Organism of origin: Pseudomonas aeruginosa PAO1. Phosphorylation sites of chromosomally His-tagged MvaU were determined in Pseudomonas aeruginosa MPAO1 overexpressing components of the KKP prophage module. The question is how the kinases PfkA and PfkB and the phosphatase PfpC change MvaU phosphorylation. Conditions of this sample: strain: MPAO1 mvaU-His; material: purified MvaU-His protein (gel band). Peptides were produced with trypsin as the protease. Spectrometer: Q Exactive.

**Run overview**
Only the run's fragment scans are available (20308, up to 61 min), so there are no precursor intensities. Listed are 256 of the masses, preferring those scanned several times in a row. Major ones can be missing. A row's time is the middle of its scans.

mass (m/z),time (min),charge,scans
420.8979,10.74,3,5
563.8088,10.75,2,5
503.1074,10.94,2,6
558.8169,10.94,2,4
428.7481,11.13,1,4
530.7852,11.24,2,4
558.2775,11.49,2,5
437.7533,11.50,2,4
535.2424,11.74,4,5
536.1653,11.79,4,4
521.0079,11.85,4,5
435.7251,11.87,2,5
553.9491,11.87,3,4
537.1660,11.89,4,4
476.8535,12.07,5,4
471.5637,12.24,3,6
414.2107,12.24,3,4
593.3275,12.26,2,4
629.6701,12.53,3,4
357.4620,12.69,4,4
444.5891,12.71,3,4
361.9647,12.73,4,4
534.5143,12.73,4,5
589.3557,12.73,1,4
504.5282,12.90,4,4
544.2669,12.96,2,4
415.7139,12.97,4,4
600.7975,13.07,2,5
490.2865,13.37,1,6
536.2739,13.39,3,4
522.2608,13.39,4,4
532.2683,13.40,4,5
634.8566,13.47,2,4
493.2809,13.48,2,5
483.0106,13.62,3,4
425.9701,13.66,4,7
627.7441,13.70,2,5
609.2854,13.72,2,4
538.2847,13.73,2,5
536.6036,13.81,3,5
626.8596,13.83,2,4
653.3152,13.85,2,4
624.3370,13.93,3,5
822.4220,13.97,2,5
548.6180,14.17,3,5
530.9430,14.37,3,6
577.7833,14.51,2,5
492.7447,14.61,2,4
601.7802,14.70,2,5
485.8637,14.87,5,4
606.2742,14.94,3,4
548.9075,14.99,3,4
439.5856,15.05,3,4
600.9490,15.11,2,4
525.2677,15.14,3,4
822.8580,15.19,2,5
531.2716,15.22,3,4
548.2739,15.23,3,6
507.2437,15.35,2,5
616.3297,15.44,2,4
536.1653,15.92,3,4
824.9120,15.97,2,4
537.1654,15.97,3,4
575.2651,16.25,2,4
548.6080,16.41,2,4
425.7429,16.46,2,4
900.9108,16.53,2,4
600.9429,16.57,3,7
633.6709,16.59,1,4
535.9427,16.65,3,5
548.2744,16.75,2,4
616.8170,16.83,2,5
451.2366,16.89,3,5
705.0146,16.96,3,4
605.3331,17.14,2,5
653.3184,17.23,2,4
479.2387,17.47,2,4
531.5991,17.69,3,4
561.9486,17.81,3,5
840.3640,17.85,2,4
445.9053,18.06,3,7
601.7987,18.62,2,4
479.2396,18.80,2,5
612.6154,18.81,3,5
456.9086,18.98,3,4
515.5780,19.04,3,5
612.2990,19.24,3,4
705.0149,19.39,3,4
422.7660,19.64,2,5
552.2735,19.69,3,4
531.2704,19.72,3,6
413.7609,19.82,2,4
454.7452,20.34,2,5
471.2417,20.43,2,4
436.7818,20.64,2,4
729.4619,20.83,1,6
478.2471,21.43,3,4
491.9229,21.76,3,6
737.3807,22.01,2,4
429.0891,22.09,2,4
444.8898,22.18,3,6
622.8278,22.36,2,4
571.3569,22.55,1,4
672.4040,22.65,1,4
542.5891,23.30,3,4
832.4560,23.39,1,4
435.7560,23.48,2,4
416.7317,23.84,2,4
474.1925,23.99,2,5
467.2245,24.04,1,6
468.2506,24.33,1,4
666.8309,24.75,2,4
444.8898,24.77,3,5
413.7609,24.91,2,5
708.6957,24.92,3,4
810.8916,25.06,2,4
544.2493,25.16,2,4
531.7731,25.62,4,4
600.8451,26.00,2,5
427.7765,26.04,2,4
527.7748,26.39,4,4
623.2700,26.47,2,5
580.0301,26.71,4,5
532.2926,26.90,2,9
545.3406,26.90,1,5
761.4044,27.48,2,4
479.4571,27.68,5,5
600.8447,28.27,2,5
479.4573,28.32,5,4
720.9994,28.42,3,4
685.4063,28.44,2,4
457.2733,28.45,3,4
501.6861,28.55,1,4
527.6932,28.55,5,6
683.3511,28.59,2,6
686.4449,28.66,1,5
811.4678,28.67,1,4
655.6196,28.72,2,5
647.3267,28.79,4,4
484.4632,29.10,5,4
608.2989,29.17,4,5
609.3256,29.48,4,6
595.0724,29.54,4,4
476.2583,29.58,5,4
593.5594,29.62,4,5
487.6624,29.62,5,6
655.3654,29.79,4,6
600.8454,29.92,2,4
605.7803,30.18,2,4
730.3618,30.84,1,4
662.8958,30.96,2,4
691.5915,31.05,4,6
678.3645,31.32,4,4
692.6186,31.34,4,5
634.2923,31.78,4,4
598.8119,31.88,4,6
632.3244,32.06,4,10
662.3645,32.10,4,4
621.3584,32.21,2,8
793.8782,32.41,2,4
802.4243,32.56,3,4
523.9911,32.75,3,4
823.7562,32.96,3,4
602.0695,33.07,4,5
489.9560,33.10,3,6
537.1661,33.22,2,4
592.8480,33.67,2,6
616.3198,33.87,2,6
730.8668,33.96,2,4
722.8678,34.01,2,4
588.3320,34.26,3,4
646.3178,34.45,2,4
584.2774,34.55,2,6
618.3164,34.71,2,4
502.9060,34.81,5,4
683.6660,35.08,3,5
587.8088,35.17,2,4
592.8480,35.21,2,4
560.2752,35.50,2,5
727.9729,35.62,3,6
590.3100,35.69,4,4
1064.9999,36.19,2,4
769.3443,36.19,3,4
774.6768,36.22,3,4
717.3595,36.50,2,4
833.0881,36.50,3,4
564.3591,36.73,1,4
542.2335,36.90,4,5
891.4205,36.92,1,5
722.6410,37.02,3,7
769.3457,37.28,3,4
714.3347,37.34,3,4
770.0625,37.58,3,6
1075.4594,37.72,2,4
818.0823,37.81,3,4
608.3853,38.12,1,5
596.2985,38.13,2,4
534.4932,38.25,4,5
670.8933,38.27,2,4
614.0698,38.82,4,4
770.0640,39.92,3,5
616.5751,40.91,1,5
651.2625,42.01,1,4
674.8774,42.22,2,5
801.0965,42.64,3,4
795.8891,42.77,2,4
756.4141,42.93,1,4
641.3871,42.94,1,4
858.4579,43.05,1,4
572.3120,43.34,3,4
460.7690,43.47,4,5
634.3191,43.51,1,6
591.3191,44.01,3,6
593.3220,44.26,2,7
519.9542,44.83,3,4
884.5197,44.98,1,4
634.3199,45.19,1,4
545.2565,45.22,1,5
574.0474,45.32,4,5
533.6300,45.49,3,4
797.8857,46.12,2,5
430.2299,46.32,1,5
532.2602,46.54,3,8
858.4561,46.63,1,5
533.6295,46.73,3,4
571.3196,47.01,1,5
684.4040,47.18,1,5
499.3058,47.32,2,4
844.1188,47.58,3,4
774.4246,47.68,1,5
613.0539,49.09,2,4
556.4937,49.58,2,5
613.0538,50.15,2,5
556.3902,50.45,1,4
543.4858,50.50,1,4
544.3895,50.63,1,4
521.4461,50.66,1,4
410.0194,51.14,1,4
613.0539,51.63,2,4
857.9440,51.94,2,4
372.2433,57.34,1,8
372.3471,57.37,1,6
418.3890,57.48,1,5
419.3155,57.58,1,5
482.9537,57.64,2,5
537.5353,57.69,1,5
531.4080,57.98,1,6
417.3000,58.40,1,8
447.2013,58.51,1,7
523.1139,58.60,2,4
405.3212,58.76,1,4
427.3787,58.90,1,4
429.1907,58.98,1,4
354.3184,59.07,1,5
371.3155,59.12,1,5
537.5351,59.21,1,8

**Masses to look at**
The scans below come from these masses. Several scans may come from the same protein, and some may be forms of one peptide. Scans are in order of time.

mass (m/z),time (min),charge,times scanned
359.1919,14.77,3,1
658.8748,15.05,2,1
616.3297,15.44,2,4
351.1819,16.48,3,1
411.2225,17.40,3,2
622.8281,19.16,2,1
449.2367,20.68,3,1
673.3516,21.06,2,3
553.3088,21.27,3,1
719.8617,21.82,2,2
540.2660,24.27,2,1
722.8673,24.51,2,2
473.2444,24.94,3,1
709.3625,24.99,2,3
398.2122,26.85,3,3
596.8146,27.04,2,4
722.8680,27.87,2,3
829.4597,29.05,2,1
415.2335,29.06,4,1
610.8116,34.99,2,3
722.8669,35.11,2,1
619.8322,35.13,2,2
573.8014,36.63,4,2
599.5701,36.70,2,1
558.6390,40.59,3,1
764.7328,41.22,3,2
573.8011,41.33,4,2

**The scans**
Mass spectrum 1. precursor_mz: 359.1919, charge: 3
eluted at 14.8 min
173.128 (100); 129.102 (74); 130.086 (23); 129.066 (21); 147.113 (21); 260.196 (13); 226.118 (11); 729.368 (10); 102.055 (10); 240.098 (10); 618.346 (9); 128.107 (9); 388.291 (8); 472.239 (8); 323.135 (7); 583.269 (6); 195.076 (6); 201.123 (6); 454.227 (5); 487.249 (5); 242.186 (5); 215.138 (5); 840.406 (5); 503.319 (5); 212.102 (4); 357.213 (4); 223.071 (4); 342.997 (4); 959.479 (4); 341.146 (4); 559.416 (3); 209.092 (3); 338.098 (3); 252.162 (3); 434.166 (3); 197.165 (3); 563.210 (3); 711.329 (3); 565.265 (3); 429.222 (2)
Peak assignments: 147.113 (y1 +K), 260.196 (y2 +L), 388.291 (y3 +K), 503.319 (y4 +D), 252.162 (y4²⁺), 618.346 (y5 +D), 201.123 (b2 +SL), 129.102 (y1-H2O), 130.086 (y1-NH3), 242.186 (y2-H2O), 429.222 (y7-H2O²⁺), 173.128 (a2), 357.213 (internal DKL), 472.239 (internal DDKL), 102.055 (E immonium)
Possible identities:
1. SLEQDDKLK | high, 99%
Protein: MvaT (mvaT, Q9HW86)

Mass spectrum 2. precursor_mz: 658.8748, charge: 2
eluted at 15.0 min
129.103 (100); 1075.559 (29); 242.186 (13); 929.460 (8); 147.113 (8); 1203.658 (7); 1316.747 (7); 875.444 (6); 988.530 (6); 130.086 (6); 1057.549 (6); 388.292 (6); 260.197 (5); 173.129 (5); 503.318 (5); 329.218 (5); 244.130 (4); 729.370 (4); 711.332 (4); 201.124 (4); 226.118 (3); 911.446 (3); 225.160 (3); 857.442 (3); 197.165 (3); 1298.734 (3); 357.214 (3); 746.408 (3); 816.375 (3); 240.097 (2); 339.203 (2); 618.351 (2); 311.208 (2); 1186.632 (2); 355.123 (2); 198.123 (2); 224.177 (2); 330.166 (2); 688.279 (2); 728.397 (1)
Against scan 1, this peptide measures about 241.18 Da heavier. The peaks in common include scan 1's y1, y2, y3, y4 and y5.
Peak assignments: 147.113 (y1 +K), 260.197 (y2 +L), 388.292 (y3 +K), 503.318 (y4 +D), 618.351 (y5 +D), 746.408 (y6 +Q), 875.444 (y7 +E), 988.530 (y8 +L), 1075.559 (y9 +S), 1203.658 (y10 +K), 242.186 (b2 +LK), 329.218 (b3 +S), 929.460 (b8), 1057.549 (b9 +K), 129.103 (y1-H2O), 130.086 (y1-NH3), 728.397 (y6-H2O), 857.442 (y7-H2O), 1186.632 (y10-NH3), 224.177 (b2-H2O), 225.160 (b2-NH3), 311.208 (b3-H2O), 911.446 (b8-H2O), 1316.747 (precursor), 173.129 (internal SL-CO), 201.124 (internal SL), 244.130 (internal DK), 330.166 (internal SLE), 357.214 (internal DKL)
Possible identities:
1. LKSLEQDDKLK | high, 99%
Protein: MvaT (mvaT, Q9HW86)

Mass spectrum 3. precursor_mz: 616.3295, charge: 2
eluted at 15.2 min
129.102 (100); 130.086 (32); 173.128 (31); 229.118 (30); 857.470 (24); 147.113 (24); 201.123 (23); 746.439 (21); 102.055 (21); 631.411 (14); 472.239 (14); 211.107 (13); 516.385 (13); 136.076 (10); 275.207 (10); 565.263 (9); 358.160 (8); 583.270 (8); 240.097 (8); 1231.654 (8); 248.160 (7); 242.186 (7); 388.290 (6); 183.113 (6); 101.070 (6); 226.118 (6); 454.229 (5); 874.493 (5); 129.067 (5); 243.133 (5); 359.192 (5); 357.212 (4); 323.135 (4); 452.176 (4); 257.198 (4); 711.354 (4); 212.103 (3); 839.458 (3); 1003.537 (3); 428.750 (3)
Peak assignments: 147.113 (y1 +K), 275.207 (y2 +K), 388.290 (y3 +L), 516.385 (y4 +K), 631.411 (y5 +D), 746.439 (y6 +D), 874.493 (y7 +Q), 1003.537 (y8 +E), 229.118 (b2 +[+27.9949]-SL), 358.160 (b3 +E), 129.102 (y1-H2O), 130.086 (y1-NH3), 257.198 (y2-H2O), 857.470 (y7-NH3), 428.750 (y7-H2O²⁺), 211.107 (b2-H2O), 201.123 (a2), 1231.654 (precursor), 242.186 (internal KL), 243.133 (internal LE), 357.212 (internal DKL), 472.239 (internal DDKL), 101.070 (Q immonium), 102.055 (E immonium)
Possible identities:
1. [+27.9949]-SLEQDDKLKK | medium, 80%
2. S[+27.9949]LEQDDKLKK | very low, 10%
These differ only in where the modification sits.
Protein: MvaT (mvaT, Q9HW86)

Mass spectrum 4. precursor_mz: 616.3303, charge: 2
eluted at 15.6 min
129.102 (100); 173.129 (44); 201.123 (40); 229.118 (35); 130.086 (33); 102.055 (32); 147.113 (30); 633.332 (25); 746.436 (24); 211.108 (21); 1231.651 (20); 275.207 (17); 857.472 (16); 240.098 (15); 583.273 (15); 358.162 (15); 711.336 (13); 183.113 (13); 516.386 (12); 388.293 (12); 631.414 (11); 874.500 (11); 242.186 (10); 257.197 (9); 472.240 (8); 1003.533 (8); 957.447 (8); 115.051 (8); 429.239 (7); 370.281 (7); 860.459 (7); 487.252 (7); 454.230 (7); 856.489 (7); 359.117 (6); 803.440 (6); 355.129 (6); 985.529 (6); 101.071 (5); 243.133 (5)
Peak assignments: 147.113 (y1 +K), 275.207 (y2 +K), 388.293 (y3 +L), 516.386 (y4 +K), 631.414 (y5 +D), 746.436 (y6 +D), 874.500 (y7 +Q), 1003.533 (y8 +E), 229.118 (b2 +[+27.9949]-SL), 358.162 (b3 +E), 957.447 (b8), 129.102 (y1-H2O), 130.086 (y1-NH3), 257.197 (y2-H2O), 370.281 (y3-H2O), 856.489 (y7-H2O), 857.472 (y7-NH3), 429.239 (y7-NH3²⁺), 985.529 (y8-H2O), 211.108 (b2-H2O), 201.123 (a2), 1231.651 (precursor), 242.186 (internal KL), 243.133 (internal LE), 359.117 (internal QDD), 472.240 (internal DDKL), 101.071 (Q immonium), 102.055 (E immonium)
Possible identities:
1. [+27.9949]-SLEQDDKLKK | medium, 80%
2. S[+27.9949]LEQDDKLKK | very low, 10%
These differ only in where the modification sits.
Protein: MvaT (mvaT, Q9HW86)

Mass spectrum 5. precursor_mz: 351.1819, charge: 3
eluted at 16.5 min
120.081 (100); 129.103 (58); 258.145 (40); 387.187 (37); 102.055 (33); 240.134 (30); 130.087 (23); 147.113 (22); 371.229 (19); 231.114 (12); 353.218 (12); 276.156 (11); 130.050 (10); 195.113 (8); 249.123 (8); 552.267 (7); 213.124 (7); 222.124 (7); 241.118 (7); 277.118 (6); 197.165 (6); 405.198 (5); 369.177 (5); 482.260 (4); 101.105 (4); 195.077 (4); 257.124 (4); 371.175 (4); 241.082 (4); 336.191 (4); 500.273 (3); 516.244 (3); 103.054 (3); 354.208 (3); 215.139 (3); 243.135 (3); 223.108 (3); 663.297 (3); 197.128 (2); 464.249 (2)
Peak assignments: 147.113 (y1 +K), 276.156 (y2 +E), 405.198 (y3 +E), 552.267 (y4 +F), 258.145 (b2 +KE), 371.229 (b3 +L), 500.273 (b4 +E), 129.103 (y1-H2O), 130.087 (y1-NH3), 387.187 (y3-H2O), 663.297 (y5-H2O), 240.134 (b2-H2O), 241.118 (b2-NH3), 353.218 (b3-H2O), 482.260 (b4-H2O), 215.139 (internal EL-CO), 243.135 (internal EL), 249.123 (internal EF-CO), 277.118 (internal EF), 102.055 (E immonium), 120.081 (F immonium)
Possible identities:
1. KELEFEEK | high, 99%
Protein: MvaT (mvaT, Q9HW86)

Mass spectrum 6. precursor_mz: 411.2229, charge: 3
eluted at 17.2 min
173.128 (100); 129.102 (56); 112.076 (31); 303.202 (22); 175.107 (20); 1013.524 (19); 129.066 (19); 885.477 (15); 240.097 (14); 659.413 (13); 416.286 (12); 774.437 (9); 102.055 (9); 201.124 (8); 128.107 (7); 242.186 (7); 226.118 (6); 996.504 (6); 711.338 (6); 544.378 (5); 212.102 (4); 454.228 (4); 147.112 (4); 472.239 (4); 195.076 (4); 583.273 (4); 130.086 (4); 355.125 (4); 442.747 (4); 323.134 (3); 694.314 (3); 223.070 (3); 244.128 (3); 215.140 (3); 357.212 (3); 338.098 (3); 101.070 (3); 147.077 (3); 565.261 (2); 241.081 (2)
Against scan 1, the neutral mass is about 156.09 Da heavier. The peaks in common include scan 1's b2 and y1. Moved by the same mass: that scan's y2 to 416.286 (y3 here), y3 to 544.378 (y4 here), y4 to 659.413 (y5 here), y5 to 774.437 (y6 here).
Peak assignments: 147.112 (y1 +K), 303.202 (y2 +K[+27.9949]), 416.286 (y3 +L), 544.378 (y4 +K), 659.413 (y5 +D), 774.437 (y6 +D), 201.124 (b2 +SL), 129.102 (y1-H2O), 130.086 (y1-NH3), 885.477 (y7-NH3), 442.747 (y7-H2O²⁺), 1013.524 (y8-H2O), 173.128 (a2), 242.186 (internal KL), 244.128 (internal DK), 357.212 (internal DKL), 472.239 (internal DDKL), 101.070 (Q immonium), 102.055 (E immonium)
Possible identities:
1. SLEQDDKLK[+27.9949]K | fairly high, 90%
Protein: MvaT (mvaT, Q9HW86)

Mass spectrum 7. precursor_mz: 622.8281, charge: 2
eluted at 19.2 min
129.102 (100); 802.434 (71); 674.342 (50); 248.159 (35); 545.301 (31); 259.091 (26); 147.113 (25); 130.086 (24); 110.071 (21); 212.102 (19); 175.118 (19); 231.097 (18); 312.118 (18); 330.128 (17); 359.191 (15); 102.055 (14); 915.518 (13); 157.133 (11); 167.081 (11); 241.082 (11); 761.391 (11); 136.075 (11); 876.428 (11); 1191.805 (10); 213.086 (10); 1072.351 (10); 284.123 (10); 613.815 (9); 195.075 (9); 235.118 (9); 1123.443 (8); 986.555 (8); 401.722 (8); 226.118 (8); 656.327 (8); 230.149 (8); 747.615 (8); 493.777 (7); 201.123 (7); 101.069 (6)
Peak assignments: 175.118 (y1 +R), 545.301 (y4 +LQE), 674.342 (y5 +E), 802.434 (y6 +K), 401.722 (y6²⁺), 915.518 (y7 +I), 986.555 (y8 +A), 493.777 (y8²⁺), 259.091 (b2 +EE), 330.128 (b3 +A), 656.327 (y5-H2O), 241.082 (b2-H2O), 312.118 (b3-H2O), 102.055 (a1), 231.097 (a2), 613.815 (precursor-H2O²⁺), 101.069 (Q immonium)
Possible identities:
1. EEAIKELQER | high, 99%
Protein: MvaT (mvaT, Q9HW86)

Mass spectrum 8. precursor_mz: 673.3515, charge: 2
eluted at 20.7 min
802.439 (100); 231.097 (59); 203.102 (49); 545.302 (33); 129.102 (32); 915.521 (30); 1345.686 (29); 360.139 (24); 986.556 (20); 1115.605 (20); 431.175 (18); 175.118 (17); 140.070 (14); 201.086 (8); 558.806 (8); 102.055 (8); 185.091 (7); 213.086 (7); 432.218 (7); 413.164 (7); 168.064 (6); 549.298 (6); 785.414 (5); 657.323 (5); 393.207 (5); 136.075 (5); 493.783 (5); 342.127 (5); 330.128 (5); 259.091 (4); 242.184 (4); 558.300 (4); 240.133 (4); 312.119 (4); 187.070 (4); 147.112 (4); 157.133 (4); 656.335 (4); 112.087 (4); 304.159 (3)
Relative to scan 7, this peptide measures about 101.05 Da heavier. The peaks in common include scan 7's y1, y4, y6, y7, y8 and y8²⁺. Shifted by that mass: scan 7's b2 to 360.139 (b3 here), b3 to 431.175 (b4 here).
Peak assignments: 175.118 (y1 +R), 304.159 (y2 +E), 432.218 (y3 +Q), 545.302 (y4 +L), 802.439 (y6 +KE), 915.521 (y7 +I), 986.556 (y8 +A), 493.783 (y8²⁺), 1115.605 (y9 +E), 558.300 (y9²⁺), 231.097 (b2 +TE), 360.139 (b3 +E), 431.175 (b4 +A), 656.335 (y5-H2O), 657.323 (y5-NH3), 785.414 (y6-NH3), 393.207 (y6-NH3²⁺), 549.298 (y9-H2O²⁺), 213.086 (b2-H2O), 342.127 (b3-H2O), 413.164 (b4-H2O), 203.102 (a2), 1345.686 (precursor), 201.086 (internal EA), 242.184 (internal IK), 259.091 (internal EE), 312.119 (internal EEA-H2O), 330.128 (internal EEA), 102.055 (E immonium), 112.087 (R-NH3 immonium)
Possible identities:
1. TEEAIKELQER | high, 99%
Protein: MvaT (mvaT, Q9HW86)

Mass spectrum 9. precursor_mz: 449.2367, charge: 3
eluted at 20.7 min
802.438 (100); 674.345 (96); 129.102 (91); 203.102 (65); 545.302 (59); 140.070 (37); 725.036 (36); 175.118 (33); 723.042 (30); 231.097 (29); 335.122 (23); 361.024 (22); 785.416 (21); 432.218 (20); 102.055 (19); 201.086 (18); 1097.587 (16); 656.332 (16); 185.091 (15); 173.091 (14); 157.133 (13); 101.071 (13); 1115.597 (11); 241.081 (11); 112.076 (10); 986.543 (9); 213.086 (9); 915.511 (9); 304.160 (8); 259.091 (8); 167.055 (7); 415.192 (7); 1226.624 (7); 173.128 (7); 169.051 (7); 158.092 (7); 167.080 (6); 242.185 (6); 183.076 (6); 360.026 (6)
The same neutral mass as scan 8, in a different charge state and at about the same time. Shared peaks include scan 8's b2, y1, y2, y3, y4, y6 and y9.
Peak assignments: 175.118 (y1 +R), 304.160 (y2 +E), 432.218 (y3 +Q), 545.302 (y4 +L), 674.345 (y5 +E), 802.438 (y6 +K), 1115.597 (y9 +EAI), 231.097 (b2 +TE), 158.092 (y1-NH3), 415.192 (y3-NH3), 656.332 (y5-H2O), 785.416 (y6-NH3), 1097.587 (y9-H2O), 1226.624 (y10-H2O), 213.086 (b2-H2O), 203.102 (a2), 173.091 (internal EA-CO), 183.076 (internal EA-H2O), 201.086 (internal EA), 241.081 (internal EE-H2O), 242.185 (internal IK), 259.091 (internal EE), 101.071 (Q immonium), 102.055 (E immonium)
Possible identities:
1. TEEAIKELQER | high, 99%
Protein: MvaT (mvaT, Q9HW86)

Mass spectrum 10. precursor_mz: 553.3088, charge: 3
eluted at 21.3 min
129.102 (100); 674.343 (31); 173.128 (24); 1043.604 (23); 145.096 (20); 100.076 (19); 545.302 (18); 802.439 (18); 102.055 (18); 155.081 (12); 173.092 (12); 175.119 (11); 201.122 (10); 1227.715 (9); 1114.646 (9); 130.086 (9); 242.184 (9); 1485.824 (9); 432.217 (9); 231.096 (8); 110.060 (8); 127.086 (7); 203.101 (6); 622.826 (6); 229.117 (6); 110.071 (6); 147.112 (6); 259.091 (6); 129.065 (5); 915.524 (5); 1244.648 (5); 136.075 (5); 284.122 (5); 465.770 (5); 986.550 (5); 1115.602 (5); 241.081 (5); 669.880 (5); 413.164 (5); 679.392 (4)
Peak assignments: 147.112 (y1 +K), 915.524 (y7), 1485.824 (y12), 173.092 (b2 +AT), 129.102 (y1-H2O), 130.086 (y1-NH3), 242.184 (y2-H2O), 155.081 (b2-H2O), 284.122 (b3-H2O), 413.164 (b4-H2O), 145.096 (a2), 102.055 (E immonium)
Possible identities:
1. ATEEAIKELQERLK | fairly high, 90%
Protein: MvaT (mvaT, Q9HW86)

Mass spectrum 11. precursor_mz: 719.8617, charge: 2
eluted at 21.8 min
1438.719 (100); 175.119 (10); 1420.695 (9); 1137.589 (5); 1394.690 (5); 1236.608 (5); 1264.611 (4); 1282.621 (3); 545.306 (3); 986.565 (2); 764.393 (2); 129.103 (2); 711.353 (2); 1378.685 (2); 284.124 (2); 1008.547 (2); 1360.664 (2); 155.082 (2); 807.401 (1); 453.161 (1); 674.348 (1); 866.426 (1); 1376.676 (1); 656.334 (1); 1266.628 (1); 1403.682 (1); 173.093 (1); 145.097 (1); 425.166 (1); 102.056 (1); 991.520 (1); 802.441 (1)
Against scan 8, this peptide measures about 93.02 Da heavier. The peaks in common include that scan's y1, y4, y6 and y8. Moved by the same mass: scan 8's b3 to 453.161 (b4 here).
Peak assignments: 175.119 (y1 +R), 545.306 (y4 +LQE), 674.348 (y5 +E), 802.441 (y6 +K), 986.565 (y8 +AI), 1266.628 (y10 +E[+21.9819]E), 173.093 (b2 +AT), 453.161 (b4 +E[+21.9819]E), 1264.611 (b11), 656.334 (y5-H2O), 155.082 (b2-H2O), 145.097 (a2), 425.166 (a4), 1236.608 (a11), 711.353 (precursor-NH3²⁺), 1438.719 (precursor), 102.056 (E immonium)
Possible identities:
1. ATEEAIKELQER and a sodium ion in place of a proton (+21.982 Da), position not fixed by the fragments | medium, 65%
2. ATEEAIKELQER + a sodium ion in place of a proton (+21.982 Da) (site open) | very low, 20%
The peaks leave doubt about the order of one residue pair.
Protein: MvaT (mvaT, Q9HW86)

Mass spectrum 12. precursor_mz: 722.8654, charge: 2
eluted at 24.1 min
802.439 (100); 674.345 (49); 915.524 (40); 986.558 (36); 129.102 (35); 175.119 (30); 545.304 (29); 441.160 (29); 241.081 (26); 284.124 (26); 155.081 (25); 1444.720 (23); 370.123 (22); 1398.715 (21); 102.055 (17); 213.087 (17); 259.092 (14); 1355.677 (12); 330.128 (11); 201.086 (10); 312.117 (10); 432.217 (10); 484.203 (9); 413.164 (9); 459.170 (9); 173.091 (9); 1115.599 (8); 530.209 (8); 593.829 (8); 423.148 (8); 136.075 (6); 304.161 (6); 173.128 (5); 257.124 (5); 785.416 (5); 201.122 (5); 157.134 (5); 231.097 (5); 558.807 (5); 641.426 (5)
Relative to scan 8, this peptide measures about 99.03 Da heavier. Recurring here: that scan's y1, y2, y3, y4, y6, y7, y8 and y9. Shifted by that mass: scan 8's b2 to 330.128 (b3 here), b3 to 459.170 (b4 here), b4 to 530.209 (b5 here).
Peak assignments: 175.119 (y1 +R), 304.161 (y2 +E), 432.217 (y3 +Q), 545.304 (y4 +L), 674.345 (y5 +E), 802.439 (y6 +K), 915.524 (y7 +I), 986.558 (y8 +A), 1115.599 (y9 +E), 201.086 (b2 +[+27.9949]-AT), 330.128 (b3 +E), 459.170 (b4 +E), 530.209 (b5 +A), 785.416 (y6-NH3), 312.117 (b3-H2O), 441.160 (b4-H2O), 173.091 (a2), 1444.720 (precursor), 213.087 (internal TE-H2O), 231.097 (internal TE), 241.081 (internal EE-H2O), 259.092 (internal EE), 102.055 (E immonium)
Possible identities:
1. [+27.9949]-ATEEAIKELQER | low, 50%
2. AT[+27.9949]EEAIKELQER | very low, 20%
These differ only in where the modification sits.
Protein: MvaT (mvaT, Q9HW86), if the peptide is right

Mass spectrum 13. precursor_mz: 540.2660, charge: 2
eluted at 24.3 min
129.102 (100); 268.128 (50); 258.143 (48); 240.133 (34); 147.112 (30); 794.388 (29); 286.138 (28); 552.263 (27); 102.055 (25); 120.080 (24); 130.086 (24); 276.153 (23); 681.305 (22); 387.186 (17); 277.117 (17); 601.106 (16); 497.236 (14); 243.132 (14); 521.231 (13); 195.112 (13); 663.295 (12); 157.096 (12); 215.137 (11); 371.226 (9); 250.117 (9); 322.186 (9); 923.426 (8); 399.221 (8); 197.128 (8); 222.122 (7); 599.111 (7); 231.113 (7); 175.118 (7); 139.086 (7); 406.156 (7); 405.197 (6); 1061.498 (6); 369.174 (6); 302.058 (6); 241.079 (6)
Against scan 5, the neutral mass is about 27.99 Da heavier. Shared peaks include that scan's y1, y2, y3 and y4. Shifted by that mass: scan 5's b2 to 286.138, b3 to 399.221.
Peak assignments: 147.112 (y1 +K), 276.153 (y2 +E), 405.197 (y3 +E), 552.263 (y4 +F), 681.305 (y5 +E), 794.388 (y6 +L), 923.426 (y7 +E), 157.096 (b1 +[+27.9949]-K), 286.138 (b2 +E), 399.221 (b3 +L), 130.086 (y1-NH3), 387.186 (y3-H2O), 663.295 (y5-H2O), 268.128 (b2-H2O), 129.102 (a1), 258.143 (a2), 371.226 (a3), 215.137 (internal EL-CO), 243.132 (internal EL), 277.117 (internal EF), 406.156 (internal EFE), 102.055 (E immonium), 120.080 (F immonium)
Possible identities:
1. [+27.9949]-KELEFEEK | fairly high, 90%
Protein: MvaT (mvaT, Q9HW86)

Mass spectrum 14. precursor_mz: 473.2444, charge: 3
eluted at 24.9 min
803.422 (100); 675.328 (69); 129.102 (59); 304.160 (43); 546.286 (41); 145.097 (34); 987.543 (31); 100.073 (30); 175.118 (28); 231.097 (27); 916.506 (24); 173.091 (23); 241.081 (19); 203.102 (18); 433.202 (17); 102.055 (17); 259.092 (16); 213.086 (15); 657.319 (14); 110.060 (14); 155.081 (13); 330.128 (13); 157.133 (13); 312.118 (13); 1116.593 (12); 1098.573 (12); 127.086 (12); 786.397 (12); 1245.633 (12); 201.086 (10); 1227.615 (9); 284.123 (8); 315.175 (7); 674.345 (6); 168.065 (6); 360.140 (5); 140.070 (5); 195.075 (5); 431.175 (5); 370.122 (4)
Relative to scan 8, this peptide measures about 72.02 Da heavier. Recurring here: scan 8's y1 and y2. Moved by the same mass: scan 8's y7 to 987.543 (y8 here).
Peak assignments: 175.118 (y1 +R), 304.160 (y2 +E), 433.202 (y3 +Q[+0.9840]), 546.286 (y4 +L), 675.328 (y5 +E), 803.422 (y6 +K), 916.506 (y7 +I), 987.543 (y8 +A), 1116.593 (y9 +E), 1245.633 (y10 +E), 173.091 (b2 +AT), 431.175 (b4 +EE), 657.319 (y5-H2O), 786.397 (y6-NH3), 1098.573 (y9-H2O), 1227.615 (y10-H2O), 155.081 (b2-H2O), 284.123 (b3-H2O), 145.097 (a2), 201.086 (internal EA), 203.102 (internal TE-CO), 213.086 (internal TE-H2O), 231.097 (internal TE), 241.081 (internal EE-H2O), 259.092 (internal EE), 312.118 (internal EEA-H2O), 330.128 (internal EEA), 360.140 (internal TEE), 102.055 (E immonium)
Possible identities:
1. ATEEAIKELQ[+0.9840]ER | high, 99%
Protein: MvaT (mvaT, Q9HW86)

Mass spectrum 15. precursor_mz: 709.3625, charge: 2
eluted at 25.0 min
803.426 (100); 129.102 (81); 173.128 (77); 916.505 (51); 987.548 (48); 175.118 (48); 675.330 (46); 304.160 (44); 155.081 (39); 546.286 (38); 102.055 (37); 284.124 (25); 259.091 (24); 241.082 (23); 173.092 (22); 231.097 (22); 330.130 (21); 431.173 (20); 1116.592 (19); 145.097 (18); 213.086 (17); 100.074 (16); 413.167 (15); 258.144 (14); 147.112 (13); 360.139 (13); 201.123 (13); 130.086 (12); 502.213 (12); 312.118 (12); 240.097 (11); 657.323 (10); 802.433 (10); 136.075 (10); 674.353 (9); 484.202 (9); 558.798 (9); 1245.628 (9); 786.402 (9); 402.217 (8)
Same neutral mass as scan 14, at another charge and at about the same time. Recurring here: that scan's y2, y4, y5, y6, y7, y8, y9 and y10.
Peak assignments: 175.118 (y1 +R), 304.160 (y2 +E), 546.286 (y4 +LQ[+0.9840]), 675.330 (y5 +E), 803.426 (y6 +K), 402.217 (y6²⁺), 916.505 (y7 +I), 987.548 (y8 +A), 1116.592 (y9 +E), 558.798 (y9²⁺), 1245.628 (y10 +E), 173.092 (b2 +AT), 431.173 (b4 +EE), 502.213 (b5 +A), 657.323 (y5-H2O), 786.402 (y6-NH3), 155.081 (b2-H2O), 284.124 (b3-H2O), 413.167 (b4-H2O), 484.202 (b5-H2O), 145.097 (a2), 213.086 (internal TE-H2O), 231.097 (internal TE), 241.082 (internal EE-H2O), 258.144 (internal KE), 259.091 (internal EE), 312.118 (internal EEA-H2O), 330.130 (internal EEA), 360.139 (internal TEE), 102.055 (E immonium)
Possible identities:
1. ATEEAIKELQ[+0.9840]ER | high, 98%
Protein: MvaT (mvaT, Q9HW86)

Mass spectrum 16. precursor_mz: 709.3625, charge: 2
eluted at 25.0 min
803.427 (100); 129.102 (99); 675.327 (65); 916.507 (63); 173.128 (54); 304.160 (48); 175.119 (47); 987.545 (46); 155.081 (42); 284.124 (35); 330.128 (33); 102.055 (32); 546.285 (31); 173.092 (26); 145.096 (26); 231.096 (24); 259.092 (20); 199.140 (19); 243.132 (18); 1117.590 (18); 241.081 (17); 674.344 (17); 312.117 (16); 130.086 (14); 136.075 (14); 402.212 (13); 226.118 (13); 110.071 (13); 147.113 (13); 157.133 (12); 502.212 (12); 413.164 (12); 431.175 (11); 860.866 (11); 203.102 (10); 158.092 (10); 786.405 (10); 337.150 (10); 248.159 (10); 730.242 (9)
The same precursor as scan 15 and at about the same time. The peaks in common include that scan's y1, y2, y4, y5, y6, y6²⁺, y7 and y8.
Peak assignments: 175.119 (y1 +R), 304.160 (y2 +E), 546.285 (y4 +LQ[+0.9840]), 675.327 (y5 +E), 803.427 (y6 +K), 402.212 (y6²⁺), 916.507 (y7 +I), 987.545 (y8 +A), 173.092 (b2 +AT), 431.175 (b4 +EE), 502.212 (b5 +A), 158.092 (y1-NH3), 786.405 (y6-NH3), 155.081 (b2-H2O), 284.124 (b3-H2O), 413.164 (b4-H2O), 145.096 (a2), 203.102 (internal TE-CO), 231.096 (internal TE), 241.081 (internal EE-H2O), 243.132 (internal EL), 259.092 (internal EE), 312.117 (internal EEA-H2O), 330.128 (internal EEA), 102.055 (E immonium)
Possible identities:
1. ATEEAIKELQ[+0.9840]ER | high, 98%
Protein: MvaT (mvaT, Q9HW86)

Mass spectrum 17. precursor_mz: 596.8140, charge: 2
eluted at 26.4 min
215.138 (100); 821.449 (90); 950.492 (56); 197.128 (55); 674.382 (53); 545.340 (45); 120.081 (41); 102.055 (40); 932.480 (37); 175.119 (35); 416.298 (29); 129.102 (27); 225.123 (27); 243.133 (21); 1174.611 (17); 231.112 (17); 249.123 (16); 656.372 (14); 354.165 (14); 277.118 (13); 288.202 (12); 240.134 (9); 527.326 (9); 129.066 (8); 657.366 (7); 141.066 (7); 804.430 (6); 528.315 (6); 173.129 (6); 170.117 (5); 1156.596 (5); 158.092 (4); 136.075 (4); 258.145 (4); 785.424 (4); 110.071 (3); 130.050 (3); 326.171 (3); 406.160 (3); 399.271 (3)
Peak assignments: 175.119 (y1 +R), 288.202 (y2 +L), 416.298 (y3 +K), 545.340 (y4 +E), 674.382 (y5 +E), 821.449 (y6 +F), 950.492 (y7 +E), 243.133 (b2 +EL), 158.092 (y1-NH3), 399.271 (y3-NH3), 527.326 (y4-H2O), 528.315 (y4-NH3), 656.372 (y5-H2O), 804.430 (y6-NH3), 932.480 (y7-H2O), 225.123 (b2-H2O), 354.165 (b3-H2O), 102.055 (a1), 215.138 (a2), 240.134 (internal EK-H2O), 249.123 (internal EF-CO), 258.145 (internal EK), 277.118 (internal EF), 406.160 (internal EFE), 120.081 (F immonium)
Possible identities:
1. ELEFEEKLR | high, 99%
Protein: MvaT (mvaT, Q9HW86)

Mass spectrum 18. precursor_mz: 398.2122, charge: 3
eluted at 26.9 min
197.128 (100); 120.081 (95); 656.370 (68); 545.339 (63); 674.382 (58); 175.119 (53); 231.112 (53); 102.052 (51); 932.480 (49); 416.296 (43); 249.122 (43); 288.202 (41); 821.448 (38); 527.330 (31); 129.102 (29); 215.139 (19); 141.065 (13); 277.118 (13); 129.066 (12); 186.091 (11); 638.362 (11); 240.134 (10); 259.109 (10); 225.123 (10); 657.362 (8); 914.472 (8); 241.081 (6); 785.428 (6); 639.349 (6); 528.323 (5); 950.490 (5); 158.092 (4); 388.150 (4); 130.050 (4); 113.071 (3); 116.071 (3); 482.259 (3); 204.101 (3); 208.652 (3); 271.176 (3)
Same neutral mass as scan 17, in a different charge state and at about the same time. Recurring here: scan 17's y1, y2, y3, y4, y5, y6 and y7.
Peak assignments: 175.119 (y1 +R), 288.202 (y2 +L), 416.296 (y3 +K), 208.652 (y3²⁺), 545.339 (y4 +E), 674.382 (y5 +E), 821.448 (y6 +F), 950.490 (y7 +E), 158.092 (y1-NH3), 271.176 (y2-NH3), 527.330 (y4-H2O), 656.370 (y5-H2O), 932.480 (y7-H2O), 225.123 (b2-H2O), 215.139 (a2), 249.122 (internal EF-CO), 259.109 (internal EF-H2O), 277.118 (internal EF), 120.081 (F immonium)
Possible identities:
1. ELEFEEKLR | high, 99%
Protein: MvaT (mvaT, Q9HW86)

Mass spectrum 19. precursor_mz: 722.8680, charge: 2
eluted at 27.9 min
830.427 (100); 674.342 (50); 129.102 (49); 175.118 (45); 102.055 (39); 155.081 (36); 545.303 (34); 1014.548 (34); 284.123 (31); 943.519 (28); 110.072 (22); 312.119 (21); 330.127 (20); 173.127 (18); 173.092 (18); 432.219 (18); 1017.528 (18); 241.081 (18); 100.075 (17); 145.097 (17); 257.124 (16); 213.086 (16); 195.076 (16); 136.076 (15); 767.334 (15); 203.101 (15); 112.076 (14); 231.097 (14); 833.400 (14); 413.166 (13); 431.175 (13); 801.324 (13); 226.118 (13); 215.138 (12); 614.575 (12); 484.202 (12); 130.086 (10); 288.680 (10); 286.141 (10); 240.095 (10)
Compared with scan 14, the neutral mass is about 27.01 Da heavier. Recurring here: that scan's b2, b4 and y1. Moved by the same mass: scan 14's y6 to 830.427, y7 to 943.519, y8 to 1014.548.
Peak assignments: 175.118 (y1 +R), 432.219 (y3 +QE), 545.303 (y4 +L), 674.342 (y5 +E), 830.427 (y6 +K[+27.9949]), 943.519 (y7 +I), 1014.548 (y8 +A), 173.092 (b2 +AT), 431.175 (b4 +EE), 155.081 (b2-H2O), 284.123 (b3-H2O), 413.166 (b4-H2O), 484.202 (b5-H2O), 145.097 (a2), 203.101 (internal TE-CO), 213.086 (internal TE-H2O), 231.097 (internal TE), 286.141 (internal K[+27.9949]E), 312.119 (internal EEA-H2O), 330.127 (internal EEA), 102.055 (E immonium)
Possible identities:
1. ATEEAIK[+27.9949]ELQER | fairly high, 90%
Protein: MvaT (mvaT, Q9HW86)

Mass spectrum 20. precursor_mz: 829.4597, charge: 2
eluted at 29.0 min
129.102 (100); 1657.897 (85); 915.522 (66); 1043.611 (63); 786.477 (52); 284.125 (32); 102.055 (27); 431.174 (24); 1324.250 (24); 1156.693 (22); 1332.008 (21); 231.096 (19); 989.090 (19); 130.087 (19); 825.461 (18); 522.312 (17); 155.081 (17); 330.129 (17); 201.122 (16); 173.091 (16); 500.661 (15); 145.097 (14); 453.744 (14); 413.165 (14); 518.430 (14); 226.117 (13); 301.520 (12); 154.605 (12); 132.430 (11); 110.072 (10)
Relative to scan 19, this peptide measures about 213.18 Da heavier. The peaks in common include that scan's b2 and b4. Moved by the same mass: scan 19's y6 to 1043.611 (y8 here), y7 to 1156.693 (y9 here).
Peak assignments: 786.477 (y6), 915.522 (y7 +E), 1043.611 (y8 +K), 522.312 (y8²⁺), 1156.693 (y9 +I), 173.091 (b2 +AT), 431.174 (b4 +EE), 129.102 (y1-H2O), 130.087 (y1-NH3), 155.081 (b2-H2O), 284.125 (b3-H2O), 413.165 (b4-H2O), 145.097 (a2), 1657.897 (precursor), 231.096 (internal TE), 330.129 (internal EEA), 102.055 (E immonium)
Possible identities:
1. ATEEAIKELQERLK | fairly high, 90%
Protein: MvaT (mvaT, Q9HW86)

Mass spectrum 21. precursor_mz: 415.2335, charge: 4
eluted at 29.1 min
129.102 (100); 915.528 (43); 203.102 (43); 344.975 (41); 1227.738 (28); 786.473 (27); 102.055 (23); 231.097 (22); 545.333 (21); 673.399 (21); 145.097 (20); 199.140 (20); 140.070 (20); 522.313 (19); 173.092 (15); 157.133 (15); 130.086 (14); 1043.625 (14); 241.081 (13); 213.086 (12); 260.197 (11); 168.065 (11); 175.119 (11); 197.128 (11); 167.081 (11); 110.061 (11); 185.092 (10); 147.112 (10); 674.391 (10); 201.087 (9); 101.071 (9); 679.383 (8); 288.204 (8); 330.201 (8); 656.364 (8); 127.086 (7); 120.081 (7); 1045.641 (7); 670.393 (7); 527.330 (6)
Same neutral mass as scan 20, at another charge and at about the same time. Shared peaks include that scan's b2, y6, y7, y8 and y8²⁺.
Peak assignments: 147.112 (y1 +K), 260.197 (y2 +L), 545.333 (y4 +ER), 673.399 (y5 +Q), 786.473 (y6 +L), 915.528 (y7 +E), 1043.625 (y8 +K), 522.313 (y8²⁺), 1227.738 (y10 +AI), 173.092 (b2 +AT), 129.102 (y1-H2O), 130.086 (y1-NH3), 527.330 (y4-H2O), 656.364 (y5-NH3), 145.097 (a2), 101.071 (Q immonium), 102.055 (E immonium)
Possible identities:
1. ATEEAIKELQERLK | high, 99%
Protein: MvaT (mvaT, Q9HW86)

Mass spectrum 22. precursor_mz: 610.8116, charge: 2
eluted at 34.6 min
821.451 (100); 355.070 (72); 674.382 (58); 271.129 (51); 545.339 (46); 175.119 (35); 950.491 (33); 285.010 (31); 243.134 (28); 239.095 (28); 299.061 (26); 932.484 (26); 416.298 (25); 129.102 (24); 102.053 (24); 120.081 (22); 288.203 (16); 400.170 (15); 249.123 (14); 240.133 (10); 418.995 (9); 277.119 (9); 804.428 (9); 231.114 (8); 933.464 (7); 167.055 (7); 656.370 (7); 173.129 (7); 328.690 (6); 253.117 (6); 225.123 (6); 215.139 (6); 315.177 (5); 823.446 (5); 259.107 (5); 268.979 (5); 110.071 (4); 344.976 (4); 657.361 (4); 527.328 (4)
Relative to scan 18, the neutral mass is about 27.99 Da heavier. The peaks in common include that scan's y1, y2, y3, y4, y5, y6 and y7.
Peak assignments: 175.119 (y1 +R), 288.203 (y2 +L), 416.298 (y3 +K), 545.339 (y4 +E), 674.382 (y5 +E), 821.451 (y6 +F), 950.491 (y7 +E), 271.129 (b2 +[+27.9949]-EL), 400.170 (b3 +E), 527.328 (y4-H2O), 656.370 (y5-H2O), 657.361 (y5-NH3), 328.690 (y5-H2O²⁺), 804.428 (y6-NH3), 932.484 (y7-H2O), 933.464 (y7-NH3), 253.117 (b2-H2O), 243.134 (a2), 249.123 (internal EF-CO), 259.107 (internal EF-H2O), 277.119 (internal EF), 120.081 (F immonium)
Possible identities:
1. [+27.9949]-ELEFEEKLR | fairly high, 90%
Protein: MvaT (mvaT, Q9HW86)

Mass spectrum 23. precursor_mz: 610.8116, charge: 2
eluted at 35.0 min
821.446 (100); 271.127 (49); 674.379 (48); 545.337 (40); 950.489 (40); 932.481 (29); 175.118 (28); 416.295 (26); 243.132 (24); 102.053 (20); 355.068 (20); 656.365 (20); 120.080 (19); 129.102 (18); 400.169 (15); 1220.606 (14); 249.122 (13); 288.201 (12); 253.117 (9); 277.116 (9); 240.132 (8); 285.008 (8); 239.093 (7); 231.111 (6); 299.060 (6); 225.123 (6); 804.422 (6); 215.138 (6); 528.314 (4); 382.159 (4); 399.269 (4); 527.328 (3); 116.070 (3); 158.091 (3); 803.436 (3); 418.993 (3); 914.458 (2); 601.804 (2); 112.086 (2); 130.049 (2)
The same precursor as scan 22 and at about the same time. The peaks in common include scan 22's b3, y1, y2, y3, y4, y5, y6 and y7.
Peak assignments: 175.118 (y1 +R), 288.201 (y2 +L), 416.295 (y3 +K), 545.337 (y4 +E), 674.379 (y5 +E), 821.446 (y6 +F), 950.489 (y7 +E), 271.127 (b2 +[+27.9949]-EL), 400.169 (b3 +E), 158.091 (y1-NH3), 399.269 (y3-NH3), 527.328 (y4-H2O), 528.314 (y4-NH3), 656.365 (y5-H2O), 803.436 (y6-H2O), 804.422 (y6-NH3), 932.481 (y7-H2O), 253.117 (b2-H2O), 382.159 (b3-H2O), 130.049 (a1), 243.132 (a2), 601.804 (precursor-H2O²⁺), 1220.606 (precursor), 249.122 (internal EF-CO), 277.116 (internal EF), 112.086 (R-NH3 immonium), 120.080 (F immonium)
Possible identities:
1. [+27.9949]-ELEFEEKLR | fairly high, 85%
Protein: MvaT (mvaT, Q9HW86)

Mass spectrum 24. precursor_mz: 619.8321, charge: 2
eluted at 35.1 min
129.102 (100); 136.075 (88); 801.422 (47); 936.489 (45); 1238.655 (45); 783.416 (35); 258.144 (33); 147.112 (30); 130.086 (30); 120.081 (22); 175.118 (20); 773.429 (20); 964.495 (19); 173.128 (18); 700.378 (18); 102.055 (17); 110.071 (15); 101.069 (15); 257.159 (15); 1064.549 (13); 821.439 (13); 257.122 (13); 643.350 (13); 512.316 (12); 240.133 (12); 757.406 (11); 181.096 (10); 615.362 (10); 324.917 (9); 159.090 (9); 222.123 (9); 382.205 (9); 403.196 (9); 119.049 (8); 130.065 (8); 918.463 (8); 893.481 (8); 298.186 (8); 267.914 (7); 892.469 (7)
Peak assignments: 147.112 (y1 +K), 298.186 (b2 +[+27.9949]-LR), 512.316 (b4 +TL), 643.350 (b5 +M), 700.378 (b6 +G), 801.422 (b7 +T), 964.495 (b8 +Y), 129.102 (y1-H2O), 130.086 (y1-NH3), 257.159 (y2-H2O), 258.144 (y2-NH3), 382.205 (b3-NH3), 783.416 (b7-H2O), 615.362 (a5), 773.429 (a7), 936.489 (a8), 1238.655 (precursor), 403.196 (internal TLMG), 101.069 (Q immonium), 136.075 (Y immonium)
Possible identities:
1. [+27.9949]-LRTLMGTYQK | medium, 80%
Protein: MvaT (mvaT, Q9HW86), if the peptide is right

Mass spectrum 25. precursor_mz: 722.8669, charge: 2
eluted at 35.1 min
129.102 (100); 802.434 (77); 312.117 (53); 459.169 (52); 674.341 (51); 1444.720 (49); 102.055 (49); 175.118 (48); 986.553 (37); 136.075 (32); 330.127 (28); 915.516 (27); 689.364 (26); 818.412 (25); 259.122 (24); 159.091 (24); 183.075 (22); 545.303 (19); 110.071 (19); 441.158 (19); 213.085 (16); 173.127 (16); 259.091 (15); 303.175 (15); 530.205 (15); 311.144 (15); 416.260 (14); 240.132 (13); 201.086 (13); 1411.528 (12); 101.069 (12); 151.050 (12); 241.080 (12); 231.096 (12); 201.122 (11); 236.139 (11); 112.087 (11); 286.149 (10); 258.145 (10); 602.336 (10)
The same precursor as scan 19, but 7 min later. A modification may sit on another residue here, which would move the fragments between the two sites. Shared peaks include scan 19's y1, y4 and y5.
Peak assignments: 175.118 (y1 +R), 545.303 (y4 +LQE), 674.341 (y5 +E), 802.434 (y6 +K), 915.516 (y7 +I), 986.553 (y8 +A), 201.086 (b2 +[+27.9949]-AT), 330.127 (b3 +E), 459.169 (b4 +E), 530.205 (b5 +A), 286.149 (y2-H2O), 183.075 (b2-H2O), 312.117 (b3-H2O), 441.158 (b4-H2O), 1444.720 (precursor), 213.085 (internal TE-H2O), 231.096 (internal TE), 240.132 (internal KE-H2O), 241.080 (internal EE-H2O), 258.145 (internal KE), 259.091 (internal EE), 101.069 (Q immonium), 102.055 (E immonium), 112.087 (R-NH3 immonium)
Possible identities:
1. [+27.9949]-ATEEAIKELQER | medium, 75%
2. AT[+27.9949]EEAIKELQER | very low, 10%
These differ only in where the modification sits.
Protein: MvaT (mvaT, Q9HW86)

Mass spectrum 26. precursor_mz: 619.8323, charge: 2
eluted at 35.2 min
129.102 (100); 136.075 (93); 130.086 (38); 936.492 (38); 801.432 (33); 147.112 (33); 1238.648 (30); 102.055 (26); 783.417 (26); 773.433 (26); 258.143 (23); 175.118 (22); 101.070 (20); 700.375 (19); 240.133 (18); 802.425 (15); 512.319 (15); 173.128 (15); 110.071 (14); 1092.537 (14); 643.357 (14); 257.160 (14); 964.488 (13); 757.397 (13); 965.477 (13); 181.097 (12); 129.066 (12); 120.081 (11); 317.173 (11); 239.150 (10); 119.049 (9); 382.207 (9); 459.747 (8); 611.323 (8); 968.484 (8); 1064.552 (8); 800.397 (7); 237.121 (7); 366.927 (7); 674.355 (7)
Peak assignments: 147.112 (y1 +K), 512.319 (b4), 643.357 (b5 +M), 700.375 (b6 +G), 801.432 (b7 +T), 964.488 (b8 +Y), 1092.537 (b9 +Q), 129.102 (y1-H2O), 130.086 (y1-NH3), 257.160 (y2-H2O), 258.143 (y2-NH3), 382.207 (b3-NH3), 783.417 (b7-H2O), 773.433 (a7), 936.492 (a8), 1064.552 (a9), 611.323 (precursor-NH3²⁺), 1238.648 (precursor), 101.070 (Q immonium), 136.075 (Y immonium)
Possible identities:
1. [+27.9949]-LRTLMGTYQK | low, 50%
2. LRT[+27.9949]LMGTYQK | very low, 30%
These differ only in where the modification sits.
Protein: MvaT (mvaT, Q9HW86), if the peptide is right

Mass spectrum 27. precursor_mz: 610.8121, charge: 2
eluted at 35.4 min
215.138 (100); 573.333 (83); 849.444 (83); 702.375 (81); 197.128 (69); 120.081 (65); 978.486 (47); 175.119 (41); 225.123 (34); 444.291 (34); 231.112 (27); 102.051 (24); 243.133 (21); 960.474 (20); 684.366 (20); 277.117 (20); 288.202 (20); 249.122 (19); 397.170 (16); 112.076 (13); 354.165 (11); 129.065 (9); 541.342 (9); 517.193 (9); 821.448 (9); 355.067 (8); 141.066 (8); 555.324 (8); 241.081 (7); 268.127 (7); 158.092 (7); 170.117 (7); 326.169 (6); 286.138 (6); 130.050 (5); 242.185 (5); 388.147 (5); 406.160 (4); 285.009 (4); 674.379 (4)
Compared with scan 18, the neutral mass is about 27.99 Da heavier. Shared peaks include that scan's y1 and y2. Moved by the same mass: that scan's y3 to 444.291, y4 to 573.333, y5 to 702.375, y6 to 849.444, y7 to 978.486.
Peak assignments: 175.119 (y1 +R), 288.202 (y2 +L), 444.291 (y3 +K[+27.9949]), 573.333 (y4 +E), 702.375 (y5 +E), 849.444 (y6 +F), 978.486 (y7 +E), 243.133 (b2 +EL), 158.092 (y1-NH3), 555.324 (y4-H2O), 684.366 (y5-H2O), 960.474 (y7-H2O), 225.123 (b2-H2O), 354.165 (b3-H2O), 215.138 (a2), 249.122 (internal EF-CO), 268.127 (internal EK[+27.9949]-H2O), 277.117 (internal EF), 286.138 (internal EK[+27.9949]), 388.147 (internal EFE-H2O), 406.160 (internal EFE), 120.081 (F immonium)
Possible identities:
1. ELEFEEK[+27.9949]LR | fairly high, 90%
Protein: MvaT (mvaT, Q9HW86)

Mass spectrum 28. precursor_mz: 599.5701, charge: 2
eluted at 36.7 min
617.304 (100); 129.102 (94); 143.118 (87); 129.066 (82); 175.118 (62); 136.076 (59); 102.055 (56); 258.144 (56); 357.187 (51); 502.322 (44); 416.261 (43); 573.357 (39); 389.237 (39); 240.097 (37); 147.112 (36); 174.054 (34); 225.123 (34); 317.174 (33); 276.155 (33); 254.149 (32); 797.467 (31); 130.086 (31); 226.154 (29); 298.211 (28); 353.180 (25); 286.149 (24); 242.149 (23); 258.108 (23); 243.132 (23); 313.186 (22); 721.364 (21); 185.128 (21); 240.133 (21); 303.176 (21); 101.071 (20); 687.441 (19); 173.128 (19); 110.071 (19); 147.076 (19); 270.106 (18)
Peak assignments: none made
Possible identities: unassigned

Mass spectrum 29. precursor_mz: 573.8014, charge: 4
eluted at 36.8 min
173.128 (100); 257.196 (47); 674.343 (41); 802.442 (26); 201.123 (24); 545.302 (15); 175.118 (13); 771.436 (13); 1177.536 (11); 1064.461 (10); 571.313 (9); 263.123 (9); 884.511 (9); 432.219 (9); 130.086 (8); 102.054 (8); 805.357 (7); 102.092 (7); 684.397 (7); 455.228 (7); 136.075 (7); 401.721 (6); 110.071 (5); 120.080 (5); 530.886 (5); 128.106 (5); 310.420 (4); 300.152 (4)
Compared with scan 8, the neutral mass is about 946.49 Da heavier. Recurring here: scan 8's y1, y3, y4 and y6.
Peak assignments: 175.118 (y1 +R), 432.219 (y3 +QE), 545.302 (y4 +L), 674.343 (y5 +E), 802.442 (y6 +K), 401.721 (y6²⁺), 201.123 (b2 +SL), 173.128 (a2), 102.054 (E immonium), 136.075 (Y immonium)
Possible identities:
1. SLINEYRATEEAIKELQER | fairly high, 90%
Protein: MvaT (mvaT, Q9HW86)

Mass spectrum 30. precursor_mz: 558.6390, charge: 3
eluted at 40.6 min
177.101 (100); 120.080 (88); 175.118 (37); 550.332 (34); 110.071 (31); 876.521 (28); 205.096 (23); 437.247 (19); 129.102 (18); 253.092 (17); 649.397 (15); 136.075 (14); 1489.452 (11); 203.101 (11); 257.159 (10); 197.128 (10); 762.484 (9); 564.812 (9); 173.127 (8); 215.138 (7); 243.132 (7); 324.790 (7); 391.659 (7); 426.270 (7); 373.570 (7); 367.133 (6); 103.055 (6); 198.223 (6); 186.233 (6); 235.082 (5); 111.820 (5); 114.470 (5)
Peak assignments: 175.118 (y1 +R), 437.247 (y3 +YV), 550.332 (y4 +L), 649.397 (y5 +V), 762.484 (y6 +L), 876.521 (y7 +N), 564.812 (y9²⁺ +DH), 205.096 (b2 +GF), 257.159 (y2-NH3), 177.101 (a2), 215.138 (internal EL-CO), 243.132 (internal EL), 253.092 (internal DH), 367.133 (internal DHN), 110.071 (H immonium), 120.080 (F immonium), 136.075 (Y immonium)
Possible identities:
1. GFELVDHNLVLYVR | high, 99%
Protein: Ferric uptake regulation protein (fur, Q03456)

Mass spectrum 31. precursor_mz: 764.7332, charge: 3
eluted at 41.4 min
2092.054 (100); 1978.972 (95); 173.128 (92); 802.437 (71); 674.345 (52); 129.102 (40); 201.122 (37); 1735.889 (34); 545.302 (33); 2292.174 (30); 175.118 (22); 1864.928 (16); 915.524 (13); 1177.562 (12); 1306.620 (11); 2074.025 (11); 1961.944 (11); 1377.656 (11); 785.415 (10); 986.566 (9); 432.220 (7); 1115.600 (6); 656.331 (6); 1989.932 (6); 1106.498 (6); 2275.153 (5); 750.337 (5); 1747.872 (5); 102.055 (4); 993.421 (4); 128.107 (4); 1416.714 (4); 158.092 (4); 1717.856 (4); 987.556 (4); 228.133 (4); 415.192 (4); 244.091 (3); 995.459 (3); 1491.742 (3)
Same neutral mass as scan 29, in a different charge state, but 5 min later. Recurring here: that scan's b2, y1, y3, y4, y5 and y6.
Peak assignments: 175.118 (y1 +R), 432.220 (y3 +QE), 545.302 (y4 +L), 674.345 (y5 +E), 802.437 (y6 +K), 915.524 (y7 +I), 986.566 (y8 +A), 1115.600 (y9 +E), 1416.714 (y12 +ATE), 1735.889 (y14 +YR), 1864.928 (y15 +E), 1978.972 (y16 +N), 2092.054 (y17 +I), 201.122 (b2 +SL), 1306.620 (b11), 1377.656 (b12 +A), 1747.872 (b15 +IKE), 158.092 (y1-NH3), 415.192 (y3-NH3), 656.331 (y5-H2O), 785.415 (y6-NH3), 1961.944 (y16-NH3), 173.128 (a2), 2292.174 (precursor), 228.133 (internal IN), 244.091 (internal NE), 102.055 (E immonium)
Possible identities:
1. SLINEYRATEEAIKELQER | high, 99%
Protein: MvaT (mvaT, Q9HW86)

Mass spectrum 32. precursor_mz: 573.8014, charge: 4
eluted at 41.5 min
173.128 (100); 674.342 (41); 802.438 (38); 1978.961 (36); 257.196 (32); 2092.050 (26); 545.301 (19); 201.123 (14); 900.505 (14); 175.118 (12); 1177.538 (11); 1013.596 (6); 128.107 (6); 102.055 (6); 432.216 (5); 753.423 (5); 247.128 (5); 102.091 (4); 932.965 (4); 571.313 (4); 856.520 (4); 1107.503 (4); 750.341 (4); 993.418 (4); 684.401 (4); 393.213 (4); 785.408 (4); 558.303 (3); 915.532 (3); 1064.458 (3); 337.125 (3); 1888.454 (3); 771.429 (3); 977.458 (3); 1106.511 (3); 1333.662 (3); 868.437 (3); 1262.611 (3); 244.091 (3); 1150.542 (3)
Same precursor as scan 29, but 5 min later. Recurring here: that scan's b2, y1, y3, y4, y5 and y6.
Peak assignments: 175.118 (y1 +R), 432.216 (y3 +QE), 545.301 (y4 +L), 674.342 (y5 +E), 802.438 (y6 +K), 915.532 (y7 +I), 558.303 (y9²⁺ +EA), 868.437 (y14²⁺), 932.965 (y15²⁺ +E), 1978.961 (y16 +N), 2092.050 (y17 +I), 201.123 (b2 +SL), 785.408 (y6-NH3), 393.213 (y6-NH3²⁺), 173.128 (a2), 244.091 (internal NE), 102.055 (E immonium)
Possible identities:
1. SLINEYRATEEAIKELQER | high, 99%
Protein: MvaT (mvaT, Q9HW86)

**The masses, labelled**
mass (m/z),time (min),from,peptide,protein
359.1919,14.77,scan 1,SLEQDDKLK,mvaT
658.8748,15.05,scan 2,LKSLEQDDKLK,mvaT
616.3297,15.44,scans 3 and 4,[+27.9949]-SLEQDDKLKK (site uncertain),mvaT
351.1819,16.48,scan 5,KELEFEEK,mvaT
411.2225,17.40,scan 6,SLEQDDKLK[+27.9949]K,mvaT
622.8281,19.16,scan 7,EEAIKELQER,mvaT
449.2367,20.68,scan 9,TEEAIKELQER,mvaT
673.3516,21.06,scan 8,TEEAIKELQER,mvaT
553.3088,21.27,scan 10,ATEEAIKELQERLK,mvaT
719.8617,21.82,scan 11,ATEEAIKELQER + a sodium ion in place of a proton (+21.982 Da) (site open) (uncertain),mvaT
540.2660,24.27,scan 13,[+27.9949]-KELEFEEK,mvaT
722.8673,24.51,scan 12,[+27.9949]-ATEEAIKELQER (uncertain),"mvaT, if the peptide is right"
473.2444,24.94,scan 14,ATEEAIKELQ[+0.9840]ER,mvaT
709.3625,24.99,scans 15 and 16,ATEEAIKELQ[+0.9840]ER,mvaT
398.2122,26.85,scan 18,ELEFEEKLR,mvaT
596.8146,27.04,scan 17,ELEFEEKLR,mvaT
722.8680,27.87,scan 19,ATEEAIK[+27.9949]ELQER,mvaT
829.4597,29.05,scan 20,ATEEAIKELQERLK,mvaT
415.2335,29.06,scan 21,ATEEAIKELQERLK,mvaT
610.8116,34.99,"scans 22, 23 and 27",ELEFEEK[+27.9949]LR,mvaT
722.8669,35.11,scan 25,[+27.9949]-ATEEAIKELQER (site uncertain),mvaT
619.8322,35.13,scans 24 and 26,[+27.9949]-LRTLMGTYQK (uncertain),"mvaT, if the peptide is right"
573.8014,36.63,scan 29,SLINEYRATEEAIKELQER,mvaT
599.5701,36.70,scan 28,no label,-
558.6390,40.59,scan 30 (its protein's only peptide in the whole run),GFELVDHNLVLYVR,fur (rests on one peptide)
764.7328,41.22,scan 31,SLINEYRATEEAIKELQER,mvaT
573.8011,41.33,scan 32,SLINEYRATEEAIKELQER,mvaT

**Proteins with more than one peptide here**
- Scans 1, 2, 3, 4, 5, 6, 7, 8, 9, 10, 11, 13, 14, 15, 16, 17, 18, 19, 20, 21, 22, 23, 25, 27, 29, 31 and 32: 10 peptides of MvaT (mvaT, Q9HW86). These scans cover residues 2-41 of its 124 residues. Scans 12, 24 and 26 may belong here too.